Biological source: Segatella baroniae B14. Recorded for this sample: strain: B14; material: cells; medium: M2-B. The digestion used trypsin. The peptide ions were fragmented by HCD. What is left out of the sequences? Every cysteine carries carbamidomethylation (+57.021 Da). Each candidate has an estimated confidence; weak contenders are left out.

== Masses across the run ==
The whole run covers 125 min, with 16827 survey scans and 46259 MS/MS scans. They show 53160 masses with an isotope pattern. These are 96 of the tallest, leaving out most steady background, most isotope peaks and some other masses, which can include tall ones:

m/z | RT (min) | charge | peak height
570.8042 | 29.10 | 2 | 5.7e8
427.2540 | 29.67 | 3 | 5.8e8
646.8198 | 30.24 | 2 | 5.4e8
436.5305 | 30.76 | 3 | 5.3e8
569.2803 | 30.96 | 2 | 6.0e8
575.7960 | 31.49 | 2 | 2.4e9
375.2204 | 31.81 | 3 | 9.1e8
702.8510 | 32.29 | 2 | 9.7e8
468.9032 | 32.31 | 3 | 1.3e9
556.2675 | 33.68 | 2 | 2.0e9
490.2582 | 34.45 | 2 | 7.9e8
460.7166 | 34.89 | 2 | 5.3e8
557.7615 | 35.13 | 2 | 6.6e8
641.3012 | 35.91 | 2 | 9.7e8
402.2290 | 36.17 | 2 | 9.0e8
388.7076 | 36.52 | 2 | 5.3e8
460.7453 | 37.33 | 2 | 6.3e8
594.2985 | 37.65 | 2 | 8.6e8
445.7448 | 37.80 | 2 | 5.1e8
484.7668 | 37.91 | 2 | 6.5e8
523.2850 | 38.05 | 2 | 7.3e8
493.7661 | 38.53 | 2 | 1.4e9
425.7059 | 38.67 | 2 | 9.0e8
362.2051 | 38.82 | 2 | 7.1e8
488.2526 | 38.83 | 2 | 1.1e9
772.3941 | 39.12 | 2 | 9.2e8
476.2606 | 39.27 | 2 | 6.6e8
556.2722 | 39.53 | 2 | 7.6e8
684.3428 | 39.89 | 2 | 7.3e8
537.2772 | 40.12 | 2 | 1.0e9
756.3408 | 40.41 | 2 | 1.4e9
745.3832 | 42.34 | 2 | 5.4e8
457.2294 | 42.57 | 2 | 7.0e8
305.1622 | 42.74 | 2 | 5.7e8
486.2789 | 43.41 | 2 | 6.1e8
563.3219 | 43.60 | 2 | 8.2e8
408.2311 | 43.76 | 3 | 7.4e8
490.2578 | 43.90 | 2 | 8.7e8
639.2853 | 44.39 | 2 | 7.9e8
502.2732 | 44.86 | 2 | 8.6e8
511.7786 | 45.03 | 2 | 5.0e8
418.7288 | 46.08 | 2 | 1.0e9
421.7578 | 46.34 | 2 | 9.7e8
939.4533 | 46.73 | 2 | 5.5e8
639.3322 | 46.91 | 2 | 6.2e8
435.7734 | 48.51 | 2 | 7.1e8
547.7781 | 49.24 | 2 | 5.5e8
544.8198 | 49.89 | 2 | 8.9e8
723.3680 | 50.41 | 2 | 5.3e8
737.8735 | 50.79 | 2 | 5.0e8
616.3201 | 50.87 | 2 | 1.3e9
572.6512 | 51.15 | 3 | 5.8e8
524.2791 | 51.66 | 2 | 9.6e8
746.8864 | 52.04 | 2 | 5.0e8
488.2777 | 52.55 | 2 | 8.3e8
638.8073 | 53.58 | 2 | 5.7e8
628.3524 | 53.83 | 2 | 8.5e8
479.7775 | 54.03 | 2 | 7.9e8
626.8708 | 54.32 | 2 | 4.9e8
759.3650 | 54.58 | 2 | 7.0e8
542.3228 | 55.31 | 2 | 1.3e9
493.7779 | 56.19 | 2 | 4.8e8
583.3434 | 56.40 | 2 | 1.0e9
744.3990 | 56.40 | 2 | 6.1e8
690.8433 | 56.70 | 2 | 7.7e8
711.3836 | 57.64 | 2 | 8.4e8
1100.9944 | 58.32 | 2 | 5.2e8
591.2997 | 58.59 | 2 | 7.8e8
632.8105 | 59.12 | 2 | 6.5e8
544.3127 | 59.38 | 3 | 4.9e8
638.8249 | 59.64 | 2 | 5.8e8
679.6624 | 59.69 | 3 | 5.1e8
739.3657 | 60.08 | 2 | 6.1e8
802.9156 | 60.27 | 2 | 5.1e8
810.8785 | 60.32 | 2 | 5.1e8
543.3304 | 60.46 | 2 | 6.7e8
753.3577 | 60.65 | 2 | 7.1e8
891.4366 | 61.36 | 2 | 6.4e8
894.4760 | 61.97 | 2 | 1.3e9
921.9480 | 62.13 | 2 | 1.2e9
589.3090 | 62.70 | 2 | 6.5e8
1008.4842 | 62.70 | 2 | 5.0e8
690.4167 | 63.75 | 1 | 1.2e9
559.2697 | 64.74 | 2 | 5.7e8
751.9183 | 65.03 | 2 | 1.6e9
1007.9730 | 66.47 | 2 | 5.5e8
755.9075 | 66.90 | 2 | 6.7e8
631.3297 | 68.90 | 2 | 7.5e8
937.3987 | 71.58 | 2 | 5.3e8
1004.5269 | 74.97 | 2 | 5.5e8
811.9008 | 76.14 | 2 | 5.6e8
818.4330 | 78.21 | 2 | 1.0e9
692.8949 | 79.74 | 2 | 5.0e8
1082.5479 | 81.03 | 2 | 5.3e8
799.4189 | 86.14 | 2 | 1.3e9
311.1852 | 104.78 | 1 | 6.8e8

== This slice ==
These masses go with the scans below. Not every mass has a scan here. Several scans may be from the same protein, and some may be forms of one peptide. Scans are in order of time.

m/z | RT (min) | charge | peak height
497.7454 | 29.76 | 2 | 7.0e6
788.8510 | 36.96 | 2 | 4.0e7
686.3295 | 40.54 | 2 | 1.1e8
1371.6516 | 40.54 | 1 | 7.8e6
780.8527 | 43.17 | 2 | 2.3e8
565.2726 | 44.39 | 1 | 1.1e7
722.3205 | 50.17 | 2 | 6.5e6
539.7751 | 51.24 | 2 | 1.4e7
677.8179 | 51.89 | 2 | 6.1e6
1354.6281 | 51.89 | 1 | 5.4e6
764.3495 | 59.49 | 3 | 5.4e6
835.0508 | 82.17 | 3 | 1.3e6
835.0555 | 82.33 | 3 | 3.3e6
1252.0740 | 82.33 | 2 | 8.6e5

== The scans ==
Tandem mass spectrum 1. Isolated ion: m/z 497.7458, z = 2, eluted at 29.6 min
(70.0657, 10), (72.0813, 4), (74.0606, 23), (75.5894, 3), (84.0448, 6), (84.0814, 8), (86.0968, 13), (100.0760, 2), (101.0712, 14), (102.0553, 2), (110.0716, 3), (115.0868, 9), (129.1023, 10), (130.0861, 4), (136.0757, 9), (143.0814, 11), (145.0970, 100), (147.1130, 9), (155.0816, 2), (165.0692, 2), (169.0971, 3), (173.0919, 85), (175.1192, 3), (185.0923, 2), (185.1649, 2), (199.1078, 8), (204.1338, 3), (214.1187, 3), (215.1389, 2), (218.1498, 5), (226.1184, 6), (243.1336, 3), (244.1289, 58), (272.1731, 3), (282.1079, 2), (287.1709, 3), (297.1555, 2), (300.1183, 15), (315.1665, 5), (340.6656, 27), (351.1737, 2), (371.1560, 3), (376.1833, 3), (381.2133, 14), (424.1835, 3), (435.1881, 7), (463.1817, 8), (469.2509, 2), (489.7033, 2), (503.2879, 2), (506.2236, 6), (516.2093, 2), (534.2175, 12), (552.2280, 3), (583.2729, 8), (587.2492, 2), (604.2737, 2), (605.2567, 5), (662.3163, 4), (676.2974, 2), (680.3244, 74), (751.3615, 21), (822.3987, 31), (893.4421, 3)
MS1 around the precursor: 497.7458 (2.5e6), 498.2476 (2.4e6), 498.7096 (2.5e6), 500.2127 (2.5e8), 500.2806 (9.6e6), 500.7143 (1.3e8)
Peaks accounted for: 147.1130 -> y1 +K | 218.1498 -> y2 +A | 381.2133 -> y3 +Y | 583.2729 -> y5 +SD | 680.3244 -> y6 +P | 340.6656 -> y6^2 | 751.3615 -> y7 +A | 376.1833 -> y7^2 | 822.3987 -> y8 +A | 893.4421 -> y9 +A | 173.0919 -> b2 +TA | 244.1289 -> b3 +A | 315.1665 -> b4 +A | 129.1023 -> y1-18 | 130.0861 -> y1-17 | 662.3163 -> y6-18 | 155.0816 -> b2-18 | 226.1184 -> b3-18 | 297.1555 -> b4-18 | 74.0606 -> a1 | 145.0970 -> a2 | 287.1709 -> a4 | 115.0868 -> int. AA-28 | 143.0814 -> int. AA | 169.0971 -> int. AP | 185.0923 -> int. PS | 214.1187 -> int. AAA | 282.1079 -> int. PSD-18 | 300.1183 -> int. PSD | 371.1560 -> int. APSD | 463.1817 -> int. PSDY | 534.2175 -> int. PSDYA | 70.0657 -> imm P | 84.0814 -> imm K-17 | 136.0757 -> imm Y
Potential peptides: {"TAAAPSDYAK": "99%"}
Source protein: TPR domain protein (PBR_1107, D8E017, Segatella baroniae)

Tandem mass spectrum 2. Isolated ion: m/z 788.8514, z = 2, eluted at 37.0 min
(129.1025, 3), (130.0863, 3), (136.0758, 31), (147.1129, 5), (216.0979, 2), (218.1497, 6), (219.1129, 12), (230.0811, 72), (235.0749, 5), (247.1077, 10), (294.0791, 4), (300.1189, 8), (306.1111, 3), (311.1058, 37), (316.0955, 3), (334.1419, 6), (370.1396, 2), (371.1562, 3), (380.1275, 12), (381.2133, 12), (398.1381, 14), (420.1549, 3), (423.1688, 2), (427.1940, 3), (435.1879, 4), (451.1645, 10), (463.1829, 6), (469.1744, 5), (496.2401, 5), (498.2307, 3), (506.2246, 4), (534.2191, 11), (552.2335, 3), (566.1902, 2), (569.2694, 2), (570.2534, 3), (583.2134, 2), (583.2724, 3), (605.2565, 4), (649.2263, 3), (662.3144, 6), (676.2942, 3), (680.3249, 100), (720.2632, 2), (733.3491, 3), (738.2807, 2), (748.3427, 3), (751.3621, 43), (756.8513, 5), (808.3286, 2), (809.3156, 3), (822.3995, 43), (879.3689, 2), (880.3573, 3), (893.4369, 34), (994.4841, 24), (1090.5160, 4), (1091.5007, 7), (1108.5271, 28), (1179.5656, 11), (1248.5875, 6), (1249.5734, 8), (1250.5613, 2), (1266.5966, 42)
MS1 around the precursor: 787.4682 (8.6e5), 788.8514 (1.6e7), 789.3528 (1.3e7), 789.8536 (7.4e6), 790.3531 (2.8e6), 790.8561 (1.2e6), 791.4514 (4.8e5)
Against scan 1, this peptide measures about 582.21 Da heavier. Recurring here: that scan's y1, y2, y3, y5, y6, y7, y8 and y9.
Peaks accounted for: 147.1129 -> y1 +K | 218.1497 -> y2 +A | 381.2133 -> y3 +Y | 496.2401 -> y4 +D | 583.2724 -> y5 +S | 680.3249 -> y6 +P | 751.3621 -> y7 +A | 822.3995 -> y8 +A | 893.4369 -> y9 +A | 994.4841 -> y10 +T | 1108.5271 -> y11 +N | 1179.5656 -> y12 +A | 1266.5966 -> y13 +S | 311.1058 -> b2 +YM(+15.99) | 398.1381 -> b3 +S | 469.1744 -> b4 +A | 583.2134 -> b5 +N | 129.1025 -> y1-18 | 130.0863 -> y1-17 | 662.3144 -> y6-18 | 733.3491 -> y7-18 | 1090.5160 -> y11-18 | 1091.5007 -> y11-17 | 1248.5875 -> y13-18 | 1249.5734 -> y13-17 | 247.1077 -> b2-64 | 334.1419 -> b3-64 | 380.1275 -> b3-18 | 451.1645 -> b4-18 | 566.1902 -> b5-17 | 738.2807 -> b7-17 | 808.3286 -> b8-18 | 809.3156 -> b8-17 | 879.3689 -> b9-18 | 880.3573 -> b9-17 | 370.1396 -> a3 | 756.8513 -> precursor-64^2 | 216.0979 -> int. NT | 235.0749 -> int. M(+15.99)S | 300.1189 -> int. PSD | 306.1111 -> int. M(+15.99)SA | 371.1562 -> int. APSD | 420.1549 -> int. M(+15.99)SAN | 463.1829 -> int. PSDY | 534.2191 -> int. PSDYA | 136.0758 -> imm Y
Potential peptides: {"YM(+15.99)SANTAAAPSDYAK": "99%"}
Source protein: TPR domain protein (PBR_1107, D8E017, Segatella baroniae)

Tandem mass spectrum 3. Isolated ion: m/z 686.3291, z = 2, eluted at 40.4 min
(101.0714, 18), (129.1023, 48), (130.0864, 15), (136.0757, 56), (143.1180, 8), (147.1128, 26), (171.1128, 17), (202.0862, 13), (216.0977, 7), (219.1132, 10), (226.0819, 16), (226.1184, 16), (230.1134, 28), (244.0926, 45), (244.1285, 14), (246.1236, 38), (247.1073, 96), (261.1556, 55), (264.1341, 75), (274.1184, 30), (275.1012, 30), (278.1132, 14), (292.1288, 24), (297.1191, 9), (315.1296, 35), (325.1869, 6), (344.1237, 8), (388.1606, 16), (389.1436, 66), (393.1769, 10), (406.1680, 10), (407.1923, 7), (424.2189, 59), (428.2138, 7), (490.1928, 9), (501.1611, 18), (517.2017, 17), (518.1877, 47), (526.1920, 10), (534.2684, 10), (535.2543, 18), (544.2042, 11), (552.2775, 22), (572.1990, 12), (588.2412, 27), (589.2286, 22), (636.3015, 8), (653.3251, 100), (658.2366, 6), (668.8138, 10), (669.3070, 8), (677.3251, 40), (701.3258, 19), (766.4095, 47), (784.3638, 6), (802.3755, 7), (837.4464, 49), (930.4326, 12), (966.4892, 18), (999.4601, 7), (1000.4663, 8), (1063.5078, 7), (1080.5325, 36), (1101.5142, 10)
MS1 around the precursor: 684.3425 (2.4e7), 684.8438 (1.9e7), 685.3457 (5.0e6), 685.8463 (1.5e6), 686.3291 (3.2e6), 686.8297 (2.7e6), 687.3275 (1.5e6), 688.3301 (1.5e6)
Peaks accounted for: 147.1128 -> y1 +K | 261.1556 -> y2 +N | 424.2189 -> y3 +Y | 552.2775 -> y4 +Q | 653.3251 -> y5 +T | 766.4095 -> y6 +I | 837.4464 -> y7 +A | 966.4892 -> y8 +E | 1080.5325 -> y9 +N | 292.1288 -> b2 +QY | 406.1680 -> b3 +N | 129.1023 -> y1-18 | 130.0864 -> y1-17 | 244.1285 -> y2-17 | 407.1923 -> y3-17 | 534.2684 -> y4-18 | 535.2543 -> y4-17 | 636.3015 -> y5-17 | 1063.5078 -> y9-17 | 274.1184 -> b2-18 | 275.1012 -> b2-17 | 388.1606 -> b3-18 | 389.1436 -> b3-17 | 517.2017 -> b4-18 | 518.1877 -> b4-17 | 588.2412 -> b5-18 | 589.2286 -> b5-17 | 701.3258 -> b6-18 | 802.3755 -> b7-18 | 930.4326 -> b8-18 | 101.0714 -> a1 | 264.1341 -> a2 | 677.3251 -> precursor-18^2 | 216.0977 -> int. NE-28 | 226.0819 -> int. NE-18 | 230.1134 -> int. TQ | 244.0926 -> int. NE | 278.1132 -> int. YN | 297.1191 -> int. NEA-18 | 315.1296 -> int. NEA | 393.1769 -> int. TQY | 428.2138 -> int. NEAI | 136.0757 -> imm Y
Potential peptides: {"QYNEAITQYNK": "99%"}
Source protein: TPR domain protein (PBR_1107, D8E017, Segatella baroniae)

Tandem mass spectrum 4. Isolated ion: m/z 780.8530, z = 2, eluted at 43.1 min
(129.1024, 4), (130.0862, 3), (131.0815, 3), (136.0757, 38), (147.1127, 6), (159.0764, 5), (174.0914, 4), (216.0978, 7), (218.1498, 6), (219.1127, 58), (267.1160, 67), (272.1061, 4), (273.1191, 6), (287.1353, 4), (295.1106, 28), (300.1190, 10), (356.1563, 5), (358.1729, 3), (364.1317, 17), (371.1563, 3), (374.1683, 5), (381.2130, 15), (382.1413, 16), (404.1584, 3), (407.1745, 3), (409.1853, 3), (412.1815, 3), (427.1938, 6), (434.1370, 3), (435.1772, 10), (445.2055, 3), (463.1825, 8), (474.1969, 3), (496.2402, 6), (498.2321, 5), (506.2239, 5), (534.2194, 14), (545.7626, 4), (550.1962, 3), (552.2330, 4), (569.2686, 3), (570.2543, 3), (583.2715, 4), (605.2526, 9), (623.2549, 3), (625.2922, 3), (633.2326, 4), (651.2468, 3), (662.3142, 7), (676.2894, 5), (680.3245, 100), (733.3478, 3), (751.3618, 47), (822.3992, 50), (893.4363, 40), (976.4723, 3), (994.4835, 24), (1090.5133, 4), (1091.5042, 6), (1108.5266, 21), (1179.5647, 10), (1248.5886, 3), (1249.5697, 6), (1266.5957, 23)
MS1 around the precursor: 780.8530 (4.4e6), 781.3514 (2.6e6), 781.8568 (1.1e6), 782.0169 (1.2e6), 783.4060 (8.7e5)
Against scan 2, the neutral mass is about 16.00 Da lighter. The peaks in common include scan 2's y6, y7, y8, y9, y10, y11, y12 and y13. Moved by the same mass: scan 2's b2 to 295.1106, b3 to 382.1413.
Peaks accounted for: 147.1127 -> y1 +K | 218.1498 -> y2 +A | 381.2130 -> y3 +Y | 496.2402 -> y4 +D | 583.2715 -> y5 +S | 680.3245 -> y6 +P | 751.3618 -> y7 +A | 822.3992 -> y8 +A | 893.4363 -> y9 +A | 994.4835 -> y10 +T | 1108.5266 -> y11 +N | 1179.5647 -> y12 +A | 1266.5957 -> y13 +S | 295.1106 -> b2 +YM | 382.1413 -> b3 +S | 129.1024 -> y1-18 | 130.0862 -> y1-17 | 662.3142 -> y6-18 | 733.3478 -> y7-18 | 976.4723 -> y10-18 | 1090.5133 -> y11-18 | 1091.5042 -> y11-17 | 545.7626 -> y11-18^2 | 1248.5886 -> y13-18 | 1249.5697 -> y13-17 | 625.2922 -> y13-17^2 | 364.1317 -> b3-18 | 550.1962 -> b5-17 | 651.2468 -> b6-17 | 267.1160 -> a2 | 131.0815 -> int. SA-28 | 159.0764 -> int. SA | 216.0978 -> int. NT | 273.1191 -> int. SAN | 287.1353 -> int. ANT | 300.1190 -> int. PSD | 358.1729 -> int. ANTA | 371.1563 -> int. APSD | 374.1683 -> int. SANT | 404.1584 -> int. MSAN | 463.1825 -> int. PSDY | 534.2194 -> int. PSDYA | 136.0757 -> imm Y
Potential peptides: {"YMSANTAAAPSDYAK": "99%"}
Source protein: TPR domain protein (PBR_1107, D8E017, Segatella baroniae)

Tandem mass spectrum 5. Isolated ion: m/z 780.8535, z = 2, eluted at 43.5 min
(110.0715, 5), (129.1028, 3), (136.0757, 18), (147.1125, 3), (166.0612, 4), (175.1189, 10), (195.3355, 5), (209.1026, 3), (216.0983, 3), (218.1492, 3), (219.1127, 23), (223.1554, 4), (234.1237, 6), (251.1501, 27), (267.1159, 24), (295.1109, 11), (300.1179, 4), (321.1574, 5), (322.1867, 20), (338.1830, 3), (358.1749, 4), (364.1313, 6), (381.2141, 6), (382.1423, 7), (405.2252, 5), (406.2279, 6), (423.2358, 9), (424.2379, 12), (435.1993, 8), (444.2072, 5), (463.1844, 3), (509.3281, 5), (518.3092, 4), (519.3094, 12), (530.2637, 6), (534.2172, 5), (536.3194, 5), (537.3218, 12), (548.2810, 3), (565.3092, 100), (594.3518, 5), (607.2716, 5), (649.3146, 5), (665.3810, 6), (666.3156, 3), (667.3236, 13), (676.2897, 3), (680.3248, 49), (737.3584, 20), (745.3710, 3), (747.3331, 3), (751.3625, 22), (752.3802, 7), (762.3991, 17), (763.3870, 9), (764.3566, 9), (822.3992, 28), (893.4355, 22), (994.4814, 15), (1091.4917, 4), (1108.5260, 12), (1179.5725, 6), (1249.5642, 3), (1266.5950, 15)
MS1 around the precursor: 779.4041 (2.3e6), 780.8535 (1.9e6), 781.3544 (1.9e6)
Same precursor as scan 4 and at about the same time. Shared peaks include scan 4's y6, y7, y8, y9, y10, y11, y12 and y13.
Peaks accounted for: 147.1125 -> y1 +K | 218.1492 -> y2 +A | 381.2141 -> y3 +Y | 680.3248 -> y6 +PSD | 751.3625 -> y7 +A | 822.3992 -> y8 +A | 893.4355 -> y9 +A | 994.4814 -> y10 +T | 1108.5260 -> y11 +N | 1179.5725 -> y12 +A | 1266.5950 -> y13 +S | 295.1109 -> b2 +YM | 382.1423 -> b3 +S | 129.1028 -> y1-18 | 1091.4917 -> y11-17 | 1249.5642 -> y13-17 | 364.1313 -> b3-18 | 267.1159 -> a2 | 300.1179 -> int. PSD | 358.1749 -> int. ANTA | 463.1844 -> int. PSDY | 534.2172 -> int. PSDYA | 136.0757 -> imm Y
Potential peptides: {"YMSANTAAAPSDYAK": "99%"}
Source protein: TPR domain protein (PBR_1107, D8E017, Segatella baroniae)

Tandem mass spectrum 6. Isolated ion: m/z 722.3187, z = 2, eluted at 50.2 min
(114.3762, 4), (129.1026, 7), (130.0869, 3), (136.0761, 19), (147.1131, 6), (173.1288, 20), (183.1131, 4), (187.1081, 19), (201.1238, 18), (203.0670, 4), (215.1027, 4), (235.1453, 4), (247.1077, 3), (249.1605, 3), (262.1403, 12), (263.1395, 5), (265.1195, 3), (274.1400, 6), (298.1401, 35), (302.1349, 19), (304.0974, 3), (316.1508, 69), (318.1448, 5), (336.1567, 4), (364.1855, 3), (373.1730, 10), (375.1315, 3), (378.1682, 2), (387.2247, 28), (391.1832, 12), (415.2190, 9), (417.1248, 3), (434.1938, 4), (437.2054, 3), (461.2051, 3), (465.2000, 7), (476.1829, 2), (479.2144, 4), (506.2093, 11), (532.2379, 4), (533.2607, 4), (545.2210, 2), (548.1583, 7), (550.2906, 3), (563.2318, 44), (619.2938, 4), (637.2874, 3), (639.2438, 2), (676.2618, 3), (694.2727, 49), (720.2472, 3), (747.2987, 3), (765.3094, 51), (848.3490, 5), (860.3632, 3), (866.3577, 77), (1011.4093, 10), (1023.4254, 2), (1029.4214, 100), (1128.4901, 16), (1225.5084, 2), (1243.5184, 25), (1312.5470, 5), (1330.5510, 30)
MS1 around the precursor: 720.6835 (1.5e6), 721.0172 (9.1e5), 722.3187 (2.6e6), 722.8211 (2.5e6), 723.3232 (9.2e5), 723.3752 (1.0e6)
Peaks accounted for: 147.1131 -> y1 +K | 262.1403 -> y2 +D | 391.1832 -> y3 +E | 506.2093 -> y4 +D | 563.2318 -> y5 +G | 694.2727 -> y6 +M | 765.3094 -> y7 +A | 866.3577 -> y8 +T | 1029.4214 -> y9 +Y | 1128.4901 -> y10 +V | 1243.5184 -> y11 +D | 1330.5510 -> y12 +S | 201.1238 -> b2 +IS | 316.1508 -> b3 +D | 415.2190 -> b4 +V | 129.1026 -> y1-18 | 130.0869 -> y1-17 | 373.1730 -> y3-18 | 545.2210 -> y5-18 | 676.2618 -> y6-18 | 747.2987 -> y7-18 | 848.3490 -> y8-18 | 1011.4093 -> y9-18 | 1225.5084 -> y11-18 | 1312.5470 -> y12-18 | 183.1131 -> b2-18 | 298.1401 -> b3-18 | 173.1288 -> a2 | 387.2247 -> a4 | 187.1081 -> int. DV-28 | 203.0670 -> int. SD | 215.1027 -> int. DV | 235.1453 -> int. VY-28 | 247.1077 -> int. YT-18 | 263.1395 -> int. VY | 265.1195 -> int. YT | 302.1349 -> int. SDV | 304.0974 -> int. MGD | 318.1448 -> int. YTA-18 | 336.1567 -> int. YTA | 364.1855 -> int. VYT | 375.1315 -> int. AMGD | 378.1682 -> int. DVY | 417.1248 -> int. GDED | 465.2000 -> int. SDVY | 479.2144 -> int. DVYT | 136.0761 -> imm Y
Potential peptides: {"ISDVYTAMGDEDK": "99%"}
Source protein: TPR domain protein (PBR_1107, D8E017, Segatella baroniae)

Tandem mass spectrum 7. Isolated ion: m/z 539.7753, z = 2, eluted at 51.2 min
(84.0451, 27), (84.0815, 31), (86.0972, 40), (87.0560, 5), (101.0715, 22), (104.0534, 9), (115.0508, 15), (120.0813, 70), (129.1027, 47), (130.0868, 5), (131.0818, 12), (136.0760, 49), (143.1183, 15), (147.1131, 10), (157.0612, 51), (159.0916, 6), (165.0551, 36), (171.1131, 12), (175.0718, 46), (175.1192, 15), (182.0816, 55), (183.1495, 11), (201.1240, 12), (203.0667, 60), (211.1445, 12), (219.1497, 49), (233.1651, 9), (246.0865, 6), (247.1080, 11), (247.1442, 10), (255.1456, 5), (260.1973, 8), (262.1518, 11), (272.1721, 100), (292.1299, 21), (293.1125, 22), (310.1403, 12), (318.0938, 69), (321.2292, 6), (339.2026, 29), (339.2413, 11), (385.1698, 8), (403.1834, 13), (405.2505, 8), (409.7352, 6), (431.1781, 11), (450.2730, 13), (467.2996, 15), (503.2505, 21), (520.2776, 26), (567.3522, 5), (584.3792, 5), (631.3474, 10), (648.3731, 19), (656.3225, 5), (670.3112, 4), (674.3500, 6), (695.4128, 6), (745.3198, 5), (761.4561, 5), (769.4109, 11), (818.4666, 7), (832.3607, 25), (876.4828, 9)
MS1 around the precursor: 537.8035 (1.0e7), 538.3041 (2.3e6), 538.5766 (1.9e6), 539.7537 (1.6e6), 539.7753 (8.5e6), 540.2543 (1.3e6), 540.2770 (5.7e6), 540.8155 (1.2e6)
Peaks accounted for: 182.0816 -> y1 +Y | 310.1403 -> y2 +Q | 520.2776 -> y4 +PL | 648.3731 -> y5 +K | 761.4561 -> y6 +I | 876.4828 -> y7 +D | 203.0667 -> b2 +SD | 318.0938 -> b3 +D | 431.1781 -> b4 +I | 656.3225 -> b6 +KP | 769.4109 -> b7 +L | 292.1299 -> y2-18 | 293.1125 -> y2-17 | 503.2505 -> y4-17 | 631.3474 -> y5-17 | 175.0718 -> a2 | 403.1834 -> a4 | 339.2026 -> int. PLQ | 339.2413 -> int. IKP | 467.2996 -> int. KPLQ | 84.0451 -> imm Q-17 | 84.0815 -> imm K-17 | 86.0972 -> imm L/I | 101.0715 -> imm Q | 136.0760 -> imm Y
Potential peptides: {"SDDIKPLQY": "99%"}
Source protein: TPR domain protein (PBR_1107, D8E017, Segatella baroniae)

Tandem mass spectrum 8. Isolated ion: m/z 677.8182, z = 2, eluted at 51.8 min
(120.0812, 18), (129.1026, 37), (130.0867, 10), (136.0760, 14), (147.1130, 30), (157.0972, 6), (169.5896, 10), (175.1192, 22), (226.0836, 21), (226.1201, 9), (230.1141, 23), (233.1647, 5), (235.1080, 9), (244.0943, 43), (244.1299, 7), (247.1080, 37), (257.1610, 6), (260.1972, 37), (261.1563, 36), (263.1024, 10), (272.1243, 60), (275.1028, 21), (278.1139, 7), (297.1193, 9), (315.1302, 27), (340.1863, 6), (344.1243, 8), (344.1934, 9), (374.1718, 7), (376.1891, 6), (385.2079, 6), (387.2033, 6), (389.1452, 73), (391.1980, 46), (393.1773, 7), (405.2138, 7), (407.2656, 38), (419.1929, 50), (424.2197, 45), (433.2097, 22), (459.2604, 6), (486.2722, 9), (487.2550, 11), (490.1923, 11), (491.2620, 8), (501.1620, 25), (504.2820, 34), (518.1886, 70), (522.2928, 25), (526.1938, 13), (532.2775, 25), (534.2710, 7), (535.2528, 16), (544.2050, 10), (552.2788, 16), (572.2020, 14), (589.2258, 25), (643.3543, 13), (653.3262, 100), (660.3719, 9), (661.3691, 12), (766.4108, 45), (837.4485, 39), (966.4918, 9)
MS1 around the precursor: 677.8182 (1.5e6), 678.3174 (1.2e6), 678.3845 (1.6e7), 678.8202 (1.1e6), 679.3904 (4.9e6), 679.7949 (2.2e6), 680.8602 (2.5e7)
Against scan 3, the neutral mass is about 17.02 Da lighter. Recurring here: that scan's y1, y2, y3, y4, y5, y6, y7 and y8. Moved by the same mass: that scan's b2 to 275.1028, b3 to 389.1452.
Peaks accounted for: 147.1130 -> y1 +K | 261.1563 -> y2 +N | 424.2197 -> y3 +Y | 552.2788 -> y4 +Q | 653.3262 -> y5 +T | 766.4108 -> y6 +I | 837.4485 -> y7 +A | 966.4918 -> y8 +E | 275.1028 -> b2 +(-17.03)-QY | 389.1452 -> b3 +N | 518.1886 -> b4 +E | 589.2258 -> b5 +A | 129.1026 -> y1-18 | 130.0867 -> y1-17 | 244.1299 -> y2-17 | 534.2710 -> y4-18 | 535.2528 -> y4-17 | 501.1620 -> b4-17 | 572.2020 -> b5-17 | 247.1080 -> a2 | 490.1923 -> a4 | 226.0836 -> int. NE-18 | 230.1141 -> int. TQ | 244.0943 -> int. NE | 278.1139 -> int. YN | 297.1193 -> int. NEA-18 | 315.1302 -> int. NEA | 393.1773 -> int. TQY | 136.0760 -> imm Y
Potential peptides: {"(-17.03)-QYNEAITQYNK": "99%"}
Source protein: TPR domain protein (PBR_1107, D8E017, Segatella baroniae)

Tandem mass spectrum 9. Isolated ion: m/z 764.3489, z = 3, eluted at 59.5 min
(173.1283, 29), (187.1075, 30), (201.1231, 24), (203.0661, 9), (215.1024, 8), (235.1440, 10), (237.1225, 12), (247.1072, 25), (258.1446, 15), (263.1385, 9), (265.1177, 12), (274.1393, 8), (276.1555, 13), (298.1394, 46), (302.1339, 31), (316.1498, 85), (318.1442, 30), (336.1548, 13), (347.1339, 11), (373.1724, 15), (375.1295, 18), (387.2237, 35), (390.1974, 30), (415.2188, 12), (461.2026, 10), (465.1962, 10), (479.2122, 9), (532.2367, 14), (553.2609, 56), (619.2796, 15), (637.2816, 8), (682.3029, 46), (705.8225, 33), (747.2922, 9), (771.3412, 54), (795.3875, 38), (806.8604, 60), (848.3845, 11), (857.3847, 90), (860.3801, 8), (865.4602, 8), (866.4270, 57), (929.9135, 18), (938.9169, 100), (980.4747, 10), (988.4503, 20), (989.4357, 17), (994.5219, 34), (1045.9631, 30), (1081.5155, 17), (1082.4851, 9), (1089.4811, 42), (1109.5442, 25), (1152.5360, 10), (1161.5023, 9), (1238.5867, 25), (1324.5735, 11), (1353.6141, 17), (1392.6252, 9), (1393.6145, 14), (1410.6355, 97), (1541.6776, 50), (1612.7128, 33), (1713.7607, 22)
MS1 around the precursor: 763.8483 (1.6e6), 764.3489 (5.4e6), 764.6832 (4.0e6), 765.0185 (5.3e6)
Relative to scan 6, the neutral mass is about 847.40 Da heavier. Shared peaks include that scan's b2, b3 and b4. Moved by the same mass: that scan's y1 to 994.5219 (y8 here), y2 to 1109.5442 (y9 here), y3 to 1238.5867 (y10 here), y4 to 1353.6141 (y11 here), y5 to 1410.6355 (y12 here).
Peaks accounted for: 276.1555 -> y2 +EK | 390.1974 -> y3 +N | 553.2609 -> y4 +Y | 682.3029 -> y5 +E | 795.3875 -> y6 +L | 866.4270 -> y7 +A | 994.5219 -> y8 +K | 1109.5442 -> y9 +D | 1238.5867 -> y10 +E | 1353.6141 -> y11 +D | 1410.6355 -> y12 +G | 705.8225 -> y12^2 | 1541.6776 -> y13 +M | 771.3412 -> y13^2 | 1612.7128 -> y14 +A | 806.8604 -> y14^2 | 1713.7607 -> y15 +T | 857.3847 -> y15^2 | 938.9169 -> y16^2 +Y | 988.4503 -> y17^2 +V | 1045.9631 -> y18^2 +D | 1089.4811 -> y19^2 +S | 201.1231 -> b2 +IS | 316.1498 -> b3 +D | 415.2188 -> b4 +V | 258.1446 -> y2-18 | 373.1724 -> y3-17 | 1392.6252 -> y12-18 | 1393.6145 -> y12-17 | 848.3845 -> y15-18^2 | 929.9135 -> y16-18^2 | 298.1394 -> b3-18 | 173.1283 -> a2 | 387.2237 -> a4 | 187.1075 -> int. DV-28 | 203.0661 -> int. SD | 215.1024 -> int. DV | 235.1440 -> int. VY-28 | 237.1225 -> int. YT-28 | 247.1072 -> int. YT-18 | 263.1385 -> int. VY | 265.1177 -> int. YT | 302.1339 -> int. SDV | 318.1442 -> int. YTA-18 | 336.1548 -> int. YTA | 375.1295 -> int. AMGD | 465.1962 -> int. SDVY | 479.2122 -> int. DVYT
Potential peptides: {"ISDVYTAMGDEDKALEYNEK": "99%"}
Source protein: TPR domain protein (PBR_1107, D8E017, Segatella baroniae)

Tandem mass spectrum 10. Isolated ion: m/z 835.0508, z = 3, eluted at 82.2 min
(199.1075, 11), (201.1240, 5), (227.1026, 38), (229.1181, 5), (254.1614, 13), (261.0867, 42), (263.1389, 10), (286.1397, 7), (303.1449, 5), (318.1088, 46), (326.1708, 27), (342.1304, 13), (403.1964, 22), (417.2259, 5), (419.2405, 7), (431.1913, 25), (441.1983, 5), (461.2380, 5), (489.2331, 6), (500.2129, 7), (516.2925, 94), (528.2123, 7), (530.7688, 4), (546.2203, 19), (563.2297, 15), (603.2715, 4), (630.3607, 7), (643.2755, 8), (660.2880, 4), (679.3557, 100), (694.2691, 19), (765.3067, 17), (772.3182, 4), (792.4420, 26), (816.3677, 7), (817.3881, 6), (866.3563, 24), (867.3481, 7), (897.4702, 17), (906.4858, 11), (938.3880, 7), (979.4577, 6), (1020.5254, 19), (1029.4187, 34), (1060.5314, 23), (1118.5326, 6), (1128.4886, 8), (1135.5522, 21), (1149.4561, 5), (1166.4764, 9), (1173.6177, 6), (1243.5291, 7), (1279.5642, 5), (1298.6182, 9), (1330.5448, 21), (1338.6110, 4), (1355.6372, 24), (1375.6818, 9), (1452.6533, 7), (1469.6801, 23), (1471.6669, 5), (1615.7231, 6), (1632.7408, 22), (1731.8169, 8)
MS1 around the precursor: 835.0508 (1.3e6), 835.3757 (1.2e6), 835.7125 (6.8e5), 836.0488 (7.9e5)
Against scan 6, this peptide measures about 1059.51 Da heavier. The peaks in common include scan 6's y5, y6, y7, y8, y9, y10, y11 and y12. Shifted by that mass: that scan's b3 to 1375.6818 (b12 here).
Peaks accounted for: 563.2297 -> y5 | 694.2691 -> y6 +M | 765.3067 -> y7 +A | 866.3563 -> y8 +T | 1029.4187 -> y9 +Y | 1128.4886 -> y10 +V | 1243.5291 -> y11 +D | 1330.5448 -> y12 +S | 897.4702 -> b8 | 1060.5314 -> b9 +Y | 530.7688 -> b9^2 | 1173.6177 -> b10 +I | 1375.6818 -> b12 +SD
Potential peptides: {"SDDIKPLQYISDVYTAMGDEDK": "90%"}
Source protein: TPR domain protein (PBR_1107, D8E017, Segatella baroniae)

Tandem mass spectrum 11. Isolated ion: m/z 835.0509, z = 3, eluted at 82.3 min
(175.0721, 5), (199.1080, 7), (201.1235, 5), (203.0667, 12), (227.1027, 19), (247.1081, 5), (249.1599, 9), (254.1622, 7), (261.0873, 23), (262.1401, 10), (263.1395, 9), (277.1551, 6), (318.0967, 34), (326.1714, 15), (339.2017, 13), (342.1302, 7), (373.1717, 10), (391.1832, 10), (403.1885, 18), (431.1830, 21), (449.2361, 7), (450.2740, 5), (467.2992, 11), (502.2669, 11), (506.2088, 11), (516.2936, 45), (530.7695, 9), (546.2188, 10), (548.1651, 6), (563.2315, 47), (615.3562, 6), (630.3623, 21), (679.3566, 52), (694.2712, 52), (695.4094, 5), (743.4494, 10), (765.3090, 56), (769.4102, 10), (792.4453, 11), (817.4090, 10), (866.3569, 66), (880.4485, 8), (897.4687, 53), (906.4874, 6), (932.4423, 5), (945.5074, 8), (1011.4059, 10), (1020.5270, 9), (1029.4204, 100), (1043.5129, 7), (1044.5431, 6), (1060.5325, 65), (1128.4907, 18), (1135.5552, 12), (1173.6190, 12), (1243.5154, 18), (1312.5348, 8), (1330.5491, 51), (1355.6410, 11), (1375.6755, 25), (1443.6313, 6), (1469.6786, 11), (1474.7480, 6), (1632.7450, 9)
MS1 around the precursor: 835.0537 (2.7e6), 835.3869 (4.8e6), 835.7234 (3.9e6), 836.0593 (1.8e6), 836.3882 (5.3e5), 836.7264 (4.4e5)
The same precursor as scan 10 and at about the same time. Recurring here: that scan's y5, y6, y7, y8, y9, y10, y11 and y12.
Peaks accounted for: 262.1401 -> y2 +DK | 391.1832 -> y3 +E | 506.2088 -> y4 +D | 563.2315 -> y5 +G | 694.2712 -> y6 +M | 765.3090 -> y7 +A | 866.3569 -> y8 +T | 1029.4204 -> y9 +Y | 1128.4907 -> y10 +V | 1243.5154 -> y11 +D | 1330.5491 -> y12 +S | 1443.6313 -> y13 +I | 203.0667 -> b2 +SD | 318.0967 -> b3 +D | 769.4102 -> b7 | 897.4687 -> b8 +Q | 449.2361 -> b8^2 | 1060.5325 -> b9 +Y | 530.7695 -> b9^2 | 1173.6190 -> b10 +I | 1375.6755 -> b12 +SD | 1474.7480 -> b13 +V | 373.1717 -> y3-18 | 1011.4059 -> y9-18 | 1312.5348 -> y12-18 | 880.4485 -> b8-17 | 1043.5129 -> b9-17 | 175.0721 -> a2 | 201.1235 -> int. IS | 249.1599 -> int. YI-28 | 263.1395 -> int. VY | 277.1551 -> int. YI | 339.2017 -> int. PLQ | 467.2992 -> int. KPLQ | 502.2669 -> int. PLQY
Potential peptides: {"SDDIKPLQYISDVYTAMGDEDK": "90%"}
Source protein: TPR domain protein (PBR_1107, D8E017, Segatella baroniae)

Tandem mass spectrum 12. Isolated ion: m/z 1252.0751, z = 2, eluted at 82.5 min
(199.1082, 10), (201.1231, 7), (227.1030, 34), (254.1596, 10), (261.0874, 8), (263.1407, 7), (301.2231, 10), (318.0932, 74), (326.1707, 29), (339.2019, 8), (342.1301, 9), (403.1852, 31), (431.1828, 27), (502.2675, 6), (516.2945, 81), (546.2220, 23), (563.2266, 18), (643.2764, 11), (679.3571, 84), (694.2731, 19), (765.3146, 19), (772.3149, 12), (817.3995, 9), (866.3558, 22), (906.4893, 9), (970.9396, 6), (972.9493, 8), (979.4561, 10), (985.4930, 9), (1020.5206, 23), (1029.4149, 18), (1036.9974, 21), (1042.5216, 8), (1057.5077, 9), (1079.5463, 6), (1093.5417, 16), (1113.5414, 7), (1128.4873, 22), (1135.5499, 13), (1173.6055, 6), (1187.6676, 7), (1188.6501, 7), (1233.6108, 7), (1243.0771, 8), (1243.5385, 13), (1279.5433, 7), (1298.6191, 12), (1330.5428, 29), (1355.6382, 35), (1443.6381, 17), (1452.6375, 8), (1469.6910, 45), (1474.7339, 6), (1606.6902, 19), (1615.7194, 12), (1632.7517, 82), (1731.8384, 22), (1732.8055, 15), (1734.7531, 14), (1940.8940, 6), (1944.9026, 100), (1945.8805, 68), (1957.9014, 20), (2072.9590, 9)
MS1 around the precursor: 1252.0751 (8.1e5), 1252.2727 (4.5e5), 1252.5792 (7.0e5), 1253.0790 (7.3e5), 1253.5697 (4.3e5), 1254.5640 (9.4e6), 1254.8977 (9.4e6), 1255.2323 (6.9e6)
The same neutral mass as scan 11, at another charge and at about the same time. Recurring here: that scan's y6, y7, y8, y9, y10, y11, y12 and y13.
Peaks accounted for: 563.2266 -> y5 | 694.2731 -> y6 +M | 765.3146 -> y7 +A | 866.3558 -> y8 +T | 1029.4149 -> y9 +Y | 1128.4873 -> y10 +V | 1243.5385 -> y11 +D | 1330.5428 -> y12 +S | 1443.6381 -> y13 +I | 1606.6902 -> y14 +Y | 1734.7531 -> y15 +Q | 1944.9026 -> y17 +PL | 972.9493 -> y17^2 | 2072.9590 -> y18 +K | 1036.9974 -> y18^2 | 1093.5417 -> y19^2 +I | 318.0932 -> b3 +SDD | 431.1828 -> b4 +I | 1173.6055 -> b10 | 1474.7339 -> b13 +SDV | 1940.8940 -> b17 | 1042.5216 -> b9-18 | 403.1852 -> a4 | 1243.0771 -> precursor-18^2 | 339.2019 -> int. PLQ | 502.2675 -> int. PLQY
Potential peptides: {"SDDIKPLQYISDVYTAMGDEDK": "99%"}
Source protein: TPR domain protein (PBR_1107, D8E017, Segatella baroniae)

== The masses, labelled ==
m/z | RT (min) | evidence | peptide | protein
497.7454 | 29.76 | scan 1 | TAAAPSDYAK | TPR domain protein (D8E017)
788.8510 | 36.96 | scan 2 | YM(+15.99)SANTAAAPSDYAK | TPR domain protein (D8E017)
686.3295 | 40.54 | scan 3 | QYNEAITQYNK | TPR domain protein (D8E017)
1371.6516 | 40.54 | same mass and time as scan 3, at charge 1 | QYNEAITQYNK | TPR domain protein (D8E017)
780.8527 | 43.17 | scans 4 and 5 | YMSANTAAAPSDYAK | TPR domain protein (D8E017)
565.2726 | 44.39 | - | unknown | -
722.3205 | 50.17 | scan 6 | ISDVYTAMGDEDK | TPR domain protein (D8E017)
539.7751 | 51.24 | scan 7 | SDDIKPLQY | TPR domain protein (D8E017)
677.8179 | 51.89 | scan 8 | (-17.03)-QYNEAITQYNK | TPR domain protein (D8E017)
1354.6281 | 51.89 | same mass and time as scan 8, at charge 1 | (-17.03)-QYNEAITQYNK | TPR domain protein (D8E017)
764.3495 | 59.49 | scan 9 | ISDVYTAMGDEDKALEYNEK | TPR domain protein (D8E017)
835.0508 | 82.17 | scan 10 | SDDIKPLQYISDVYTAMGDEDK | TPR domain protein (D8E017)
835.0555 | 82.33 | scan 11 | SDDIKPLQYISDVYTAMGDEDK | TPR domain protein (D8E017)
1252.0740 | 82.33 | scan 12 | SDDIKPLQYISDVYTAMGDEDK | TPR domain protein (D8E017)

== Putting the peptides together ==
- Scans 1, 2, 3, 4, 5, 6, 7, 8, 9, 10, 11 and 12: 7 peptides of TPR domain protein (PBR_1107, D8E017, Segatella baroniae). These scans cover residues 273-283 and 289-332 of its 466 residues.